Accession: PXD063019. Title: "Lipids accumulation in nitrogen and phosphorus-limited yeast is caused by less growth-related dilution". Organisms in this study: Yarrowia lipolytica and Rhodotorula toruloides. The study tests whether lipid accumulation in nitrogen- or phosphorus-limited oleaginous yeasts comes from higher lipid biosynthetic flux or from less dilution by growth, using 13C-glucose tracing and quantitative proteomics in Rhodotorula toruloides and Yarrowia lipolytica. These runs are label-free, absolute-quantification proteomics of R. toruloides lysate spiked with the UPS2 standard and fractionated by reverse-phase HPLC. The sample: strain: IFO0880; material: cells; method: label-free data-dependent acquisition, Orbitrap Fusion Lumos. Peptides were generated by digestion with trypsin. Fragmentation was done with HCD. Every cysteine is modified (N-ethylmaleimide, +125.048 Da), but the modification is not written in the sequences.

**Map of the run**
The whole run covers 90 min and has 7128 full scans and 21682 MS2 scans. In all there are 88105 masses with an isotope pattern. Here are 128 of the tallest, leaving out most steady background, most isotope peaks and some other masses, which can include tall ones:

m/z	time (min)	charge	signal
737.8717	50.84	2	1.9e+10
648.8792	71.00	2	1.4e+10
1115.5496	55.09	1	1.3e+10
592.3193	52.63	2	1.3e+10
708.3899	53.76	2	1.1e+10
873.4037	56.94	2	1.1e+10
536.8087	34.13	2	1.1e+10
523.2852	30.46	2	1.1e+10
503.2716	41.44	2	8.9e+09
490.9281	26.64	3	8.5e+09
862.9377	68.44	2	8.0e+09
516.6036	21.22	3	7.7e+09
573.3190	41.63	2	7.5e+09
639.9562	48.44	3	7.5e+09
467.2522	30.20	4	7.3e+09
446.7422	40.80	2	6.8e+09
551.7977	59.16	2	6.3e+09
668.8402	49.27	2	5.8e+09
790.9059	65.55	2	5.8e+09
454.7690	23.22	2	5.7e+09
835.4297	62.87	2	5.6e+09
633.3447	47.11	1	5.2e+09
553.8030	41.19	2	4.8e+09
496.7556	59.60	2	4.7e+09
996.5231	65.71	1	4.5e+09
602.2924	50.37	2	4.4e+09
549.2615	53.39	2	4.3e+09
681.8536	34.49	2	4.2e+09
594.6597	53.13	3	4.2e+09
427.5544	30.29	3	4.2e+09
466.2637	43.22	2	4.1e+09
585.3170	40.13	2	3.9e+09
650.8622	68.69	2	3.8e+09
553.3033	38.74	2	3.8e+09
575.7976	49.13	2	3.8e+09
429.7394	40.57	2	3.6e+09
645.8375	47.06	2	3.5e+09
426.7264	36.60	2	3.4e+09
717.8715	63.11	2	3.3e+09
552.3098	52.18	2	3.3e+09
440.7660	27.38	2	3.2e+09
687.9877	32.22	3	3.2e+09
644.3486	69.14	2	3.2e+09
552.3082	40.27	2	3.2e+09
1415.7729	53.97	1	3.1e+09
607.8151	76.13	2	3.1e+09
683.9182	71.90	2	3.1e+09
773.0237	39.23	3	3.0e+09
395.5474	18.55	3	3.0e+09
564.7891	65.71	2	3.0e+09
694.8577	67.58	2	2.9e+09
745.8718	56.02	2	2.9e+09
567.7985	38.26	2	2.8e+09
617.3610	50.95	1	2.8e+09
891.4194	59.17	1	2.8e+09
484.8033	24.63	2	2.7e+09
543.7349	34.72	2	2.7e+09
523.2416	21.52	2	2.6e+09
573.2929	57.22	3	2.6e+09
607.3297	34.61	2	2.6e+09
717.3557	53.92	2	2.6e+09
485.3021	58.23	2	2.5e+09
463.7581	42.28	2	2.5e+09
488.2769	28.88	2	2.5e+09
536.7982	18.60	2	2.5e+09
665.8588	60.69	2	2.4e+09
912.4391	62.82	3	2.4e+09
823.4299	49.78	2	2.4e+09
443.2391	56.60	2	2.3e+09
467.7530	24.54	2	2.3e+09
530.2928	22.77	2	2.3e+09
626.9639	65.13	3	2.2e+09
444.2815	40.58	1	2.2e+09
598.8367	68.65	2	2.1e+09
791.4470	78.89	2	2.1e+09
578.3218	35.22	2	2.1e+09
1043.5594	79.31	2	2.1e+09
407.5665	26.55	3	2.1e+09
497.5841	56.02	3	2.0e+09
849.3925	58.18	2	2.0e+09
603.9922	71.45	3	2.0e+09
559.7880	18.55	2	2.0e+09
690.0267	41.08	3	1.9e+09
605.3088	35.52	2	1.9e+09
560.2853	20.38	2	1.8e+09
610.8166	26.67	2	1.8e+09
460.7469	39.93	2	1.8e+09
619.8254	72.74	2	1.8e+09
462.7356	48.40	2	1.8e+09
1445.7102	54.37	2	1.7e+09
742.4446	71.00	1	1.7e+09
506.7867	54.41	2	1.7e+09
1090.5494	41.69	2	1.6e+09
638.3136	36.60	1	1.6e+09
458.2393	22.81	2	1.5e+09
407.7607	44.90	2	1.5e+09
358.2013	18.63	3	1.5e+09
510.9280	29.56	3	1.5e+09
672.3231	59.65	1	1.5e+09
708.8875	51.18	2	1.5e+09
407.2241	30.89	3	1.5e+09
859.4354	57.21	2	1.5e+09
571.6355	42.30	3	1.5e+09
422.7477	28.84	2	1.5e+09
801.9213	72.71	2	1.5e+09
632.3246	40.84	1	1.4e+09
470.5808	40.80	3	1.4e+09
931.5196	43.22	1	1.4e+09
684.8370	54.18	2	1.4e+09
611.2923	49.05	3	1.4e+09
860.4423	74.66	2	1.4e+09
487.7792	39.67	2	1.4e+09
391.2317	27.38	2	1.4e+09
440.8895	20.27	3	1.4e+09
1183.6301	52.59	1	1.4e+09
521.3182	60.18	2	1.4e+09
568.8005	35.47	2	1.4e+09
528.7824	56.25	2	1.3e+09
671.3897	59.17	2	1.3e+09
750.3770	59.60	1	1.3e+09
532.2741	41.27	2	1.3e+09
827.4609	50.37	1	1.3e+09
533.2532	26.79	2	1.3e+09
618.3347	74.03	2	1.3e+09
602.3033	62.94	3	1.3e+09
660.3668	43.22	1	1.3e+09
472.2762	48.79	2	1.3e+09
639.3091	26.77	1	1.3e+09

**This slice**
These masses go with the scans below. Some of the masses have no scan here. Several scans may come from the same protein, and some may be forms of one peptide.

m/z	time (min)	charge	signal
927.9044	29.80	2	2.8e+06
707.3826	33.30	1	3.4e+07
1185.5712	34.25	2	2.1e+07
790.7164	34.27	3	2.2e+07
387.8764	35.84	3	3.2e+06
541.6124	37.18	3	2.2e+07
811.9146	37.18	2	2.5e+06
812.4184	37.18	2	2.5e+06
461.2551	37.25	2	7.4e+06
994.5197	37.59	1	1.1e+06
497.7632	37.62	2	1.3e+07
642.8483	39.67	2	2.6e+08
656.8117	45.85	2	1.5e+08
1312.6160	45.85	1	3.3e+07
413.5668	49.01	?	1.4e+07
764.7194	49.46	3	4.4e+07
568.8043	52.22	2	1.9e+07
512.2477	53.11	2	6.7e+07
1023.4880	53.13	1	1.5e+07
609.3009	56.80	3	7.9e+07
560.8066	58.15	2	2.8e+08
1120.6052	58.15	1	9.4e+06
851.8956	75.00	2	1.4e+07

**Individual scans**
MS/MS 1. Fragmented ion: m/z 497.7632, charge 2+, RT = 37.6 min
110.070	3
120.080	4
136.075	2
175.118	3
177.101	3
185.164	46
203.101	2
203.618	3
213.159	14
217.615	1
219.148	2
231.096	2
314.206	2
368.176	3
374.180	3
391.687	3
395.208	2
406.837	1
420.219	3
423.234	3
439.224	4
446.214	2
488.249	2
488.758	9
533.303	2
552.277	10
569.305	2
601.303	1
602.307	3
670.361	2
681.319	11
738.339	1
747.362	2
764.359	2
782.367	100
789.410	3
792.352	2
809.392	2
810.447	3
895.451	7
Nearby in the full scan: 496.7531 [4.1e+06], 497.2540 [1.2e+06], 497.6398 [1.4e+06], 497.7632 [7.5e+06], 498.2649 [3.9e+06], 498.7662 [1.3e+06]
Ion assignments: y1 at 175.118, y3 at 423.234, y4 at 552.277, y5 at 681.319, y6 at 782.367, y6++ at 391.687, y7 at 895.451, b2 at 213.159, b3 at 314.206, y6-H2O at 764.359, y7-H2O++ at 439.224, a2 at 185.164, p-H2O++ at 488.758, internal TE-CO at 203.101, internal TE at 231.096, imm. F at 120.080
Peptide matches:
1. VITEETFR (confidence 99%)

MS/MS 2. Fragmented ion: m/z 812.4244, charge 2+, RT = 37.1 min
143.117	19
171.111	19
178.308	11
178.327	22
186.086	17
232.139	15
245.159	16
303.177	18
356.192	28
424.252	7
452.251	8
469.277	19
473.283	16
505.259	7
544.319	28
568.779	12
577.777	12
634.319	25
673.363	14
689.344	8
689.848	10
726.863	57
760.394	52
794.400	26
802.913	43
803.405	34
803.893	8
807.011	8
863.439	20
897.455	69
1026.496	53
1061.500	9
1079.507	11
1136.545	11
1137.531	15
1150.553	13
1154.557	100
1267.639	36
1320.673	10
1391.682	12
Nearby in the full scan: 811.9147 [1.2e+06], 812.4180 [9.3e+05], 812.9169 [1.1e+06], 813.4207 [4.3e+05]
Ion assignments: y2 at 232.139, y3 at 303.177, y5 at 473.283, y6 at 544.319, y7 at 673.363, y8 at 760.394, y9 at 897.455, y10 at 1026.496, y11 at 1154.557, y11++ at 577.777, y12 at 1267.639, y12++ at 634.319, y14++ at 726.863, b2 at 171.111, b4 at 356.192, b5 at 469.277, b8 at 863.439, b10 at 1079.507, b11 at 1150.553, b14 at 1391.682, y11-H2O at 1136.545, y11-NH3 at 1137.531, y11-H2O++ at 568.779, y13-H2O++ at 689.344, b5-NH3 at 452.251, b10-H2O at 1061.500, a2 at 143.117, p-H2O++ at 802.913, p-NH3++ at 803.405, internal GQ at 186.086, y13-H2O++ 13C at 689.848
Peptide matches:
1. GLGQIQEHSEAGLAGR via the M+1 peak (confidence 90%)

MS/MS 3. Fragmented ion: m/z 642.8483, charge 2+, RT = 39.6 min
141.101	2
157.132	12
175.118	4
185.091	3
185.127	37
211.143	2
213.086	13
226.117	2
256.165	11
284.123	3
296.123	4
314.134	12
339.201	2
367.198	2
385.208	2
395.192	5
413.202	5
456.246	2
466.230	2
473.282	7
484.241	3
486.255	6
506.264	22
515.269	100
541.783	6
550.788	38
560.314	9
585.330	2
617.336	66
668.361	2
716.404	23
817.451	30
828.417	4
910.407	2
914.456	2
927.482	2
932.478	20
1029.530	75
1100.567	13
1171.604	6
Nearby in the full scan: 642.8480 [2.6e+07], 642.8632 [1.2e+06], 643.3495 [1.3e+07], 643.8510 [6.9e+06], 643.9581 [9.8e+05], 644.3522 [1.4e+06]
Ion assignments: y1 at 175.118, y4 at 473.282, y5 at 560.314, y6 at 617.336, y7 at 716.404, y8 at 817.451, y9 at 932.478, y10 at 1029.530, y10++ at 515.269, y11 at 1100.567, y11++ at 550.788, y12 at 1171.604, b2 at 185.127, b3 at 256.165, b7 at 668.361, y10-H2O++ at 506.264, y11-H2O++ at 541.783, a2 at 157.132, internal PD-CO at 185.091, internal PD at 213.086, internal APD at 284.123, internal PDT-H2O at 296.123, internal PDT at 314.134, internal PDTV at 413.202
Peptide matches:
1. LAAPDTVGSGQIR (confidence 99%)

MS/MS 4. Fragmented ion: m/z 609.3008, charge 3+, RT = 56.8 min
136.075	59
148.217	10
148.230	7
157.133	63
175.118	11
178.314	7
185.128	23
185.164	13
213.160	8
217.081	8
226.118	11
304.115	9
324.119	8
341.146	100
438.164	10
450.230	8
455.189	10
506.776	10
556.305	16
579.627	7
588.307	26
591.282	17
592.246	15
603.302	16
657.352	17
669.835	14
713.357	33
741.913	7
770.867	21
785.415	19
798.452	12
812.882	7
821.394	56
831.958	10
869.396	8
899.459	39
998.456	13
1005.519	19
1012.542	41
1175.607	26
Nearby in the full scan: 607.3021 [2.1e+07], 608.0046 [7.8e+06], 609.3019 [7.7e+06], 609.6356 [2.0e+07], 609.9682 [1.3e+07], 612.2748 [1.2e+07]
Ion assignments: y1 at 175.118, y4 at 556.305, y5 at 657.352, y6 at 785.415, y7 at 899.459, y7++ at 450.230, y8 at 1012.542, y8++ at 506.776, y9 at 1175.607, y9++ at 588.307, y10++ at 669.835, y11++ at 713.357, y12++ at 770.867, y13++ at 821.394, b2 at 185.128, y13-NH3++ at 812.882, a2 at 157.133, p-H2O+++ at 603.302, internal TD at 217.081, internal TDS at 304.115, imm. Y at 136.075
Peptide matches:
1. ALTDSYYLNQTHMLR (confidence 99%)

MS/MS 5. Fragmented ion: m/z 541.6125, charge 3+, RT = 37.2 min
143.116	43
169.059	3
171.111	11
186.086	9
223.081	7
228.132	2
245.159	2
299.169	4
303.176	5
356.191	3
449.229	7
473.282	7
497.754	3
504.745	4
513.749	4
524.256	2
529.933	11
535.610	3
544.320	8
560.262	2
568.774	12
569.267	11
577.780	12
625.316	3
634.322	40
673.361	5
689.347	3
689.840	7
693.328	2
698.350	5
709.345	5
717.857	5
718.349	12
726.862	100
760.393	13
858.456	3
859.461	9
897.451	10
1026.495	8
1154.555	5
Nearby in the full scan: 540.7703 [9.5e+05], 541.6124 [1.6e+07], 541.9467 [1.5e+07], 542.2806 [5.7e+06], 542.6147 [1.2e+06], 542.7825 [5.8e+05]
Ion assignments: y3 at 303.176, y5 at 473.282, y6 at 544.320, y7 at 673.361, y8 at 760.393, y9 at 897.451, y9++ at 449.229, y10 at 1026.495, y10++ at 513.749, y11 at 1154.555, y11++ at 577.780, y12++ at 634.322, y13++ at 698.350, y14++ at 726.862, b2 at 171.111, b3 at 228.132, b4 at 356.191, y10-H2O++ at 504.745, y11-H2O++ at 568.774, y11-NH3++ at 569.267, y12-H2O++ at 625.316, y13-H2O++ at 689.347, y13-NH3++ at 689.840, y14-H2O++ at 717.857, y14-NH3++ at 718.349, b7-NH3 at 709.345, a2 at 143.116, p-H2O+++ at 535.610, internal GQ at 186.086, internal LGQ at 299.169
Peptide matches:
1. GLGQIQEHSEAGLAGR (confidence 99%)

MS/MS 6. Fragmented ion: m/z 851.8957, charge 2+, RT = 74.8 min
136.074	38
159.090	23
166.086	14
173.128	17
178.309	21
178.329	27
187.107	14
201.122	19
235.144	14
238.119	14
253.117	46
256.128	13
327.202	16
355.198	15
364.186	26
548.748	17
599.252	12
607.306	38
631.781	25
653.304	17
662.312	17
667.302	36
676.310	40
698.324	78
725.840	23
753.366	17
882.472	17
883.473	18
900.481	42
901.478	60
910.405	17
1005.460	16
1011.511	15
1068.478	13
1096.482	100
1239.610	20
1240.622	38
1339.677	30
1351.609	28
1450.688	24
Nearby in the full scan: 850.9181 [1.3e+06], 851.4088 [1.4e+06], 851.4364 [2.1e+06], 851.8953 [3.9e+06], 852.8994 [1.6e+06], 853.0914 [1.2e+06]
Ion assignments: y1 at 166.086, y2 at 253.117, y6 at 607.306, y9 at 1005.460, b5 at 599.252, b6 at 698.324, b8 at 910.405, b9 at 1096.482, b9++ at 548.748, b12 at 1351.609, b12++ at 676.310, b13 at 1450.688, b13++ at 725.840, b11-H2O++ at 631.781, b12-H2O++ at 667.302, internal VS at 187.107, internal PSA-H2O at 238.119, internal PSA at 256.128, internal PSAV at 355.198, imm. Y at 136.074, imm. W at 159.090
Peptide matches:
1. YSPHNVPDWPSAVSF (confidence 99%)

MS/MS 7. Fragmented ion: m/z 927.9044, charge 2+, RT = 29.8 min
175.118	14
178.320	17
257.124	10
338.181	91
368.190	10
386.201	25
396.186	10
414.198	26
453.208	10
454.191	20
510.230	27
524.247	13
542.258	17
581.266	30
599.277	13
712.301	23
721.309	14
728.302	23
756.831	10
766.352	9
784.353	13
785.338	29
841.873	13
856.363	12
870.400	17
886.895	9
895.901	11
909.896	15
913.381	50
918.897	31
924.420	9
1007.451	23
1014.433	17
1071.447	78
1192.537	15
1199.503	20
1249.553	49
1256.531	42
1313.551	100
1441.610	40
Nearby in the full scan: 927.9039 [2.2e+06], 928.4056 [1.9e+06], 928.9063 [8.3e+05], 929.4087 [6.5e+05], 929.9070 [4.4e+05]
Ion assignments: y1 at 175.118, y2 at 338.181, y3 at 453.208, y4 at 510.230, y5 at 581.266, y6 at 728.302, y7 at 856.363, y8 at 913.381, y9 at 1014.433, y10 at 1071.447, y11 at 1199.503, y12 at 1256.531, y13 at 1313.551, y14 at 1441.610, y14++ at 721.309, y15++ at 756.831, y16++ at 785.338, y17++ at 841.873, b5 at 414.198, b6 at 542.258, b7 at 599.277, b9 at 784.353, y10-CH4SO at 1007.451, y12-CH4SO at 1192.537, y13-CH4SO at 1249.553, y14-H2O++ at 712.301, b5-H2O at 396.186, b6-H2O at 524.247, b9-H2O at 766.352, b11-H2O at 924.420, a5 at 386.201, p-CH4SO++ at 895.901, p-H2O++ at 918.897, internal GAQ at 257.124
Peptide matches:
1. N(+0.98)GLGAQGGQGTGQM(+15.99)AGDYR (confidence 99%)

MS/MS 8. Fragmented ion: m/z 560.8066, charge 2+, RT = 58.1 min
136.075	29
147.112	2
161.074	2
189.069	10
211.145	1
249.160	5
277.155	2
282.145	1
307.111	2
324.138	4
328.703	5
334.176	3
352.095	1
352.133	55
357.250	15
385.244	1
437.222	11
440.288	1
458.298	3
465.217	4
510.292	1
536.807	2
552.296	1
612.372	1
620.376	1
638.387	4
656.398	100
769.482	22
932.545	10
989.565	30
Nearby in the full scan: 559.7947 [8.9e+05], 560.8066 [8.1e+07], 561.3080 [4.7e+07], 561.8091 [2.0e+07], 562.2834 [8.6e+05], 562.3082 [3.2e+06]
Ion assignments: y1 at 147.112, y3 at 357.250, y4 at 458.298, y6 at 656.398, y6++ at 328.703, y7 at 769.482, y7++ at 385.244, y8 at 932.545, y9 at 989.565, b2 at 189.069, b3 at 352.133, b4 at 465.217, y4-H2O at 440.288, y6-H2O at 638.387, a2 at 161.074, a3 at 324.138, a4 at 437.222, p-NH3++ at 552.296, internal LP at 211.145, internal YL-CO at 249.160, internal YL at 277.155, internal GYL at 334.176, internal PTTPL at 510.292, imm. Y at 136.075
Peptide matches:
1. MGYLPTTPLK (confidence 99%)

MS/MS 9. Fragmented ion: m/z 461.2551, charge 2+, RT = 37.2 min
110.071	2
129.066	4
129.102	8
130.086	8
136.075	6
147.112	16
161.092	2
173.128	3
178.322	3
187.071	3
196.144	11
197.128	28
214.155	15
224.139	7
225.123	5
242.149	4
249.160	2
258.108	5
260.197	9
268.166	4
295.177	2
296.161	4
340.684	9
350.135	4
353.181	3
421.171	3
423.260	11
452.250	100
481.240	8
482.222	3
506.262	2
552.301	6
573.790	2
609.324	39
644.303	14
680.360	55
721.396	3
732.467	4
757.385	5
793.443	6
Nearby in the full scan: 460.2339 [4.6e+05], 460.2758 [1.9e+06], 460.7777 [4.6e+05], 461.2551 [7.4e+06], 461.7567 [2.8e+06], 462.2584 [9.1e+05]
Ion assignments: y1 at 147.112, y2 at 260.197, y3 at 423.260, y4 at 552.301, y5 at 609.324, y6 at 680.360, y6++ at 340.684, y7 at 793.443, b2 at 242.149, y1-H2O at 129.102, y1-NH3 at 130.086, b2-H2O at 224.139, b2-NH3 at 225.123, b3-H2O at 295.177, b3-NH3 at 296.161, b4-NH3 at 353.181, b5-H2O at 481.240, b5-NH3 at 482.222, b6-H2O at 644.303, b7-H2O at 757.385, a2 at 214.155, p-H2O++ at 452.250, internal AG at 129.066, internal GE at 187.071, internal AGE at 258.108, internal GEY at 350.135, internal AGEY at 421.171, imm. Y at 136.075
Peptide matches:
1. QLAGEYLK (confidence 99%)

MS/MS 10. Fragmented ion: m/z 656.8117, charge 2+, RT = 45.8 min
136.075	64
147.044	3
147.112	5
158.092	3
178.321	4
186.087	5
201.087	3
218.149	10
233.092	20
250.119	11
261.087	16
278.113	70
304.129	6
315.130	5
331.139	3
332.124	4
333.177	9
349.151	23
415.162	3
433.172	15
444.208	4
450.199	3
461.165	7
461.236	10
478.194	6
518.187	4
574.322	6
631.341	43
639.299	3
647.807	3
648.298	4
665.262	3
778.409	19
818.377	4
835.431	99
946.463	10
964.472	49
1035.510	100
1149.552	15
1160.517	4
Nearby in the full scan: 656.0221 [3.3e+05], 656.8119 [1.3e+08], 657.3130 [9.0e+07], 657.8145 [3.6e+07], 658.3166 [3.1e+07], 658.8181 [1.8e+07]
Ion assignments: y1 at 147.112, y2 at 218.149, y3 at 333.177, y4 at 461.236, y5 at 574.322, y6 at 631.341, y7 at 778.409, y8 at 835.431, y9 at 964.472, y10 at 1035.510, y11 at 1149.552, b2 at 278.113, b3 at 349.151, b4 at 478.194, y4-NH3 at 444.208, y9-H2O at 946.463, b2-NH3 at 261.087, b3-H2O at 331.139, b3-NH3 at 332.124, b4-NH3 at 461.165, b5-NH3 at 518.187, b6-NH3 at 665.262, a2 at 250.119, a4 at 450.199, p-H2O++ at 647.807, p-NH3++ at 648.298, internal NA-CO at 158.092, internal NA at 186.087, internal AE at 201.087, internal NAE at 315.130, imm. Y at 136.075
Peptide matches:
1. YNAEGFGLQDAK (confidence 99%)

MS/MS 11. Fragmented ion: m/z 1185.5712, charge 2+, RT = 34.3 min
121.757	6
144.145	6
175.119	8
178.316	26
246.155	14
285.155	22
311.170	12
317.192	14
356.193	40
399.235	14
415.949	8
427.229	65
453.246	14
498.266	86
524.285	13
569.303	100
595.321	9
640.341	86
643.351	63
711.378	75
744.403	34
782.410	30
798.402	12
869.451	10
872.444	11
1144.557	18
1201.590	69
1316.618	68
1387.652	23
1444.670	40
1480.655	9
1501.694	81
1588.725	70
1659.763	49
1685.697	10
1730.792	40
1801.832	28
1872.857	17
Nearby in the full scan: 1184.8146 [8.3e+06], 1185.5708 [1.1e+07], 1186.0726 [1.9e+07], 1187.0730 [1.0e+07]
Ion assignments: y1 at 175.119, y2 at 246.155, y3 at 317.192, y6 at 643.351, y7 at 744.403, y12 at 1144.557, y13 at 1201.590, y14 at 1316.618, y15 at 1387.652, y16 at 1444.670, y17 at 1501.694, y18 at 1588.725, y19 at 1659.763, y20 at 1730.792, y21 at 1801.832, y22 at 1872.857, b4 at 285.155, b5 at 356.193, b6 at 427.229, b7 at 498.266, b8 at 569.303, b9 at 640.341, b10 at 711.378, b11 at 782.410, b12 at 869.451, a6 at 399.235
Peptide matches:
1. AAAAAAAAAAASGGAN(+0.98)GGSGAQTPTQAAR (confidence 99%)

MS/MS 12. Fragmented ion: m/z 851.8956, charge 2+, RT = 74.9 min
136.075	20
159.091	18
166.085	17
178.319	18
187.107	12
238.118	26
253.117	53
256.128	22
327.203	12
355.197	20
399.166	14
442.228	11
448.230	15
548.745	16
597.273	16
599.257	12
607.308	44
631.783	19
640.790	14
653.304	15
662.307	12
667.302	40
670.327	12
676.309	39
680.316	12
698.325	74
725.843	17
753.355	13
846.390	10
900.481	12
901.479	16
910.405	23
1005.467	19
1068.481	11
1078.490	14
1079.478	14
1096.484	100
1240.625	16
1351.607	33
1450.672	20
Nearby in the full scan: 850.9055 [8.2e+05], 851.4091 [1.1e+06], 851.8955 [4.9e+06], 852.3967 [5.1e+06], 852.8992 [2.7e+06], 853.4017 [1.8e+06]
Same precursor as scan 6 and at about the same time. Shared peaks include that scan's b12, b12++, b13, b13++, y1, y2, y6 and y9.
Ion assignments: y1 at 166.085, y2 at 253.117, y6 at 607.308, y9 at 1005.467, b5 at 599.257, b6 at 698.325, b8 at 910.405, b9 at 1096.484, b9++ at 548.745, b10++ at 597.273, b11++ at 640.790, b12 at 1351.607, b12++ at 676.309, b13 at 1450.672, b13++ at 725.843, b6-H2O at 680.316, b11-H2O++ at 631.783, b12-H2O++ at 667.302, a6 at 670.327, internal VS at 187.107, internal PSA-H2O at 238.118, internal PSA at 256.128, internal PSAV at 355.197, internal PDW at 399.166, internal PSAVS at 442.228, internal PHNV at 448.230, imm. Y at 136.075, imm. W at 159.091
Peptide matches:
1. YSPHNVPDWPSAVSF (confidence 99%)

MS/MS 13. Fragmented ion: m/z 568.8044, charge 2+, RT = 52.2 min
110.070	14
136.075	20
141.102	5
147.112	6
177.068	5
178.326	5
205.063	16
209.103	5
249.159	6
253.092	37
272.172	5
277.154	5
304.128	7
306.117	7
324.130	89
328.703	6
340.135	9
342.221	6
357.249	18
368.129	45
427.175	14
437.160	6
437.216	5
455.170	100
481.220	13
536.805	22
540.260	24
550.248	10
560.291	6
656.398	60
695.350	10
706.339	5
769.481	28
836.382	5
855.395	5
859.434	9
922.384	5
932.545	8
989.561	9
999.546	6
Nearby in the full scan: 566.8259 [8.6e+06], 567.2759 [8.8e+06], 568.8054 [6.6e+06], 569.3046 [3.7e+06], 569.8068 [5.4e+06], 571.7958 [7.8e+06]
Compared with scan 8, this peptide measures about 16.00 Da heavier. Recurring here: that scan's y1, y3, y6, y6++, y7, y8 and y9. Shifted by that mass: that scan's b2 to 205.063, b3 to 368.129, b4 to 481.220.
Ion assignments: y1 at 147.112, y3 at 357.249, y6 at 656.398, y6++ at 328.703, y7 at 769.481, y8 at 932.545, y9 at 989.561, b2 at 205.063, b3 at 368.129, b4 at 481.220, b3-CH4SO at 304.128, a2 at 177.068, a3 at 340.135, p-CH4SO++ at 536.805, p-NH3++ at 560.291, imm. Y at 136.075
Peptide matches:
1. M(+15.99)GYLPTTPLK (confidence 99%)

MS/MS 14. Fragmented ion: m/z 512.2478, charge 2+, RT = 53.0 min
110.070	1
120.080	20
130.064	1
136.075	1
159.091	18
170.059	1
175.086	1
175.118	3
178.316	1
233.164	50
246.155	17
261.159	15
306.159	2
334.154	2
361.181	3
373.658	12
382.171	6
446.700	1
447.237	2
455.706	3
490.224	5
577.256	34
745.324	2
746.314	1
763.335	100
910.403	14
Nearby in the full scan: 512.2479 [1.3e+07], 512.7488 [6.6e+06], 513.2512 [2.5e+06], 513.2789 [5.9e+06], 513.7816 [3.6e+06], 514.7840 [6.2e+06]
Ion assignments: y1 at 175.118, y2 at 246.155, y3 at 361.181, y4 at 490.224, y5 at 577.256, y6 at 763.335, y6++ at 382.171, y7 at 910.403, y7++ at 455.706, b2 at 261.159, b3 at 447.237, y6-H2O at 745.324, y6-NH3 at 746.314, y6-NH3++ at 373.658, y7-H2O++ at 446.700, a2 at 233.164, internal FW-CO at 306.159, internal FW at 334.154, imm. F at 120.080, imm. W at 159.091
Peptide matches:
1. LFWSEDAR (confidence 99%)

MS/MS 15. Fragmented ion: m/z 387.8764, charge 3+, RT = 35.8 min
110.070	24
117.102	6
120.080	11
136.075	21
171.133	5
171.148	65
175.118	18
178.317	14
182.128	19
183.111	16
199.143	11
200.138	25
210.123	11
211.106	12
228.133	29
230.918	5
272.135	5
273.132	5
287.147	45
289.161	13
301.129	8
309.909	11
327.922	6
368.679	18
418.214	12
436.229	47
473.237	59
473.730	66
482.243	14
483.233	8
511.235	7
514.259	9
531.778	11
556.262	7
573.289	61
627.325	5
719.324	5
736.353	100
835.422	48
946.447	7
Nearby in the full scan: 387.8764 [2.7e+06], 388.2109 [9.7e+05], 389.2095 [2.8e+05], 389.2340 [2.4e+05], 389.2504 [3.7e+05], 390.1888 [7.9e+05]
Ion assignments: y1 at 175.118, y2 at 289.161, y3 at 436.229, y4 at 573.289, y4++ at 287.147, y5 at 736.353, y5++ at 368.679, y6 at 835.422, y6++ at 418.214, y7++ at 482.243, y8++ at 531.778, b2 at 199.143, y2-NH3 at 272.135, y4-NH3 at 556.262, y5-NH3 at 719.324, y7-NH3 at 946.447, y7-NH3++ at 473.730, a2 at 171.148, internal VQ-CO at 200.138, internal VQ at 228.133, internal YH-CO at 273.132, internal YH at 301.129, imm. H at 110.070, imm. F at 120.080, imm. Y at 136.075
Peptide matches:
1. VVQVYHFNR (confidence 99%)

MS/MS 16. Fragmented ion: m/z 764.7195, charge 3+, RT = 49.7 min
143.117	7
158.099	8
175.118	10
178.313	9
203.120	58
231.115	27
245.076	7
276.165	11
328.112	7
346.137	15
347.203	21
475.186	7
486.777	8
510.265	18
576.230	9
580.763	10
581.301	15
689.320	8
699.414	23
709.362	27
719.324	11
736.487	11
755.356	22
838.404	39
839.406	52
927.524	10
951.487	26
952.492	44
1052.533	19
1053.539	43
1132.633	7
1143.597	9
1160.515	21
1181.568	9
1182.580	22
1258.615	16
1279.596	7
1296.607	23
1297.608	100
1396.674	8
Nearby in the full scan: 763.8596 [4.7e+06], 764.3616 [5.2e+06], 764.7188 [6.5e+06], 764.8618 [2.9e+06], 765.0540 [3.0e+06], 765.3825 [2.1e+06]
Ion assignments: y1 at 175.118, y7 at 689.320, y12 at 1160.515, y12++ at 580.763, b12 at 1132.633, b10-H2O++ at 486.777, a2 at 143.117
Peptide matches:
1. GLLPKPDPTAAAPASTDAAADGER (confidence 60%)
Apparently also in the isolation window: MVDETLEQAYATR [z=2] - b2 at 231.115, y2 at 276.165, y3 at 347.203, b4 at 475.186, y4 at 510.265, b5 at 576.230, y5 at 581.301, y6 at 709.362, y7 at 838.404, y8 at 951.487, y9 at 1052.533, y11 at 1296.607

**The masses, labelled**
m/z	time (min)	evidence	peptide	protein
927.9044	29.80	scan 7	N(+0.98)GLGAQGGQGTGQM(+15.99)AGDYR	non-specific serine/threonine protein kinase (A0A0K3CEC0)
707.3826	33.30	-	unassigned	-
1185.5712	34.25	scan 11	AAAAAAAAAAASGGAN(+0.98)GGSGAQTPTQAAR	non-specific serine/threonine protein kinase (A0A0K3CEC0)
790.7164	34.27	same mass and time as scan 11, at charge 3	AAAAAAAAAAASGGAN(+0.98)GGSGAQTPTQAAR	non-specific serine/threonine protein kinase (A0A0K3CEC0)
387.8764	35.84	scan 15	VVQVYHFNR	ubiquitinyl hydrolase 1 (A0A2T0A6B4)
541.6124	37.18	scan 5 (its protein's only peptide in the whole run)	GLGQIQEHSEAGLAGR	RHTO0S13e03466g1_1 (A0A061BAF9) (rests on one peptide)
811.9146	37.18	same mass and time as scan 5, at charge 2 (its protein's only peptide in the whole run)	GLGQIQEHSEAGLAGR	RHTO0S13e03466g1_1 (A0A061BAF9) (rests on one peptide)
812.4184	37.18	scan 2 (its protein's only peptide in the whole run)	GLGQIQEHSEAGLAGR via the M+1 peak	RHTO0S13e03466g1_1 (A0A061BAF9) (rests on one peptide)
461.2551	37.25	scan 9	QLAGEYLK	ubiquitinyl hydrolase 1 (A0A2T0A6B4)
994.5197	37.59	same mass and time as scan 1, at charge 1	VITEETFR	ubiquitinyl hydrolase 1 (A0A2T0A6B4)
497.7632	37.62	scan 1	VITEETFR	ubiquitinyl hydrolase 1 (A0A2T0A6B4)
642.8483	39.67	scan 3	LAAPDTVGSGQIR	ubiquitinyl hydrolase 1 (A0A2T0A6B4)
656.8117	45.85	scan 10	YNAEGFGLQDAK	ubiquitinyl hydrolase 1 (A0A2T0A6B4)
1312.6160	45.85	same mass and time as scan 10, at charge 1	YNAEGFGLQDAK	ubiquitinyl hydrolase 1 (A0A2T0A6B4)
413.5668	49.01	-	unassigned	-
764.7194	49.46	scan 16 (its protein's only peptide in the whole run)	GLLPKPDPTAAAPASTDAAADGER (uncertain)	Translin (A0A2S9ZYE0), if the peptide is right (rests on one peptide)
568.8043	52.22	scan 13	M(+15.99)GYLPTTPLK	ubiquitinyl hydrolase 1 (A0A2T0A6B4)
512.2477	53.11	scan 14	LFWSEDAR	Phenylalanine--tRNA ligase, mitochondrial (A0A0K3CCH3)
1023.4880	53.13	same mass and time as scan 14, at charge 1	LFWSEDAR	Phenylalanine--tRNA ligase, mitochondrial (A0A0K3CCH3)
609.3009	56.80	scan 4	ALTDSYYLNQTHMLR	Phenylalanine--tRNA ligase, mitochondrial (A0A0K3CCH3)
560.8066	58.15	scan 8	MGYLPTTPLK	ubiquitinyl hydrolase 1 (A0A2T0A6B4)
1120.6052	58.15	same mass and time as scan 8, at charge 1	MGYLPTTPLK	ubiquitinyl hydrolase 1 (A0A2T0A6B4)
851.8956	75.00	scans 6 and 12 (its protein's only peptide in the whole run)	YSPHNVPDWPSAVSF	UDP-glucuronic acid decarboxylase 1 (A0A0K3CHF6) (rests on one peptide)

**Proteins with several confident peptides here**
- Scans 1, 3, 8, 9, 10, 13 and 15: 6 peptides of ubiquitinyl hydrolase 1 (AAT19DRAFT_15125, A0A2T0A6B4). These scans cover residues 408-419, 624-631, 786-795, 895-902, 1005-1017 and 1064-1072 of its 1166 residues.
- Scans 4 and 14: 2 peptides of Phenylalanine--tRNA ligase, mitochondrial (FGENESH: predicted gene_3.572, A0A0K3CCH3). These scans cover residues 150-164 and 363-370 of its 484 residues.
- Scans 7 and 11: 2 peptides of non-specific serine/threonine protein kinase (FGENESH: predicted gene_7.315, A0A0K3CEC0). These scans cover residues 357-385 and 470-488 of its 514 residues.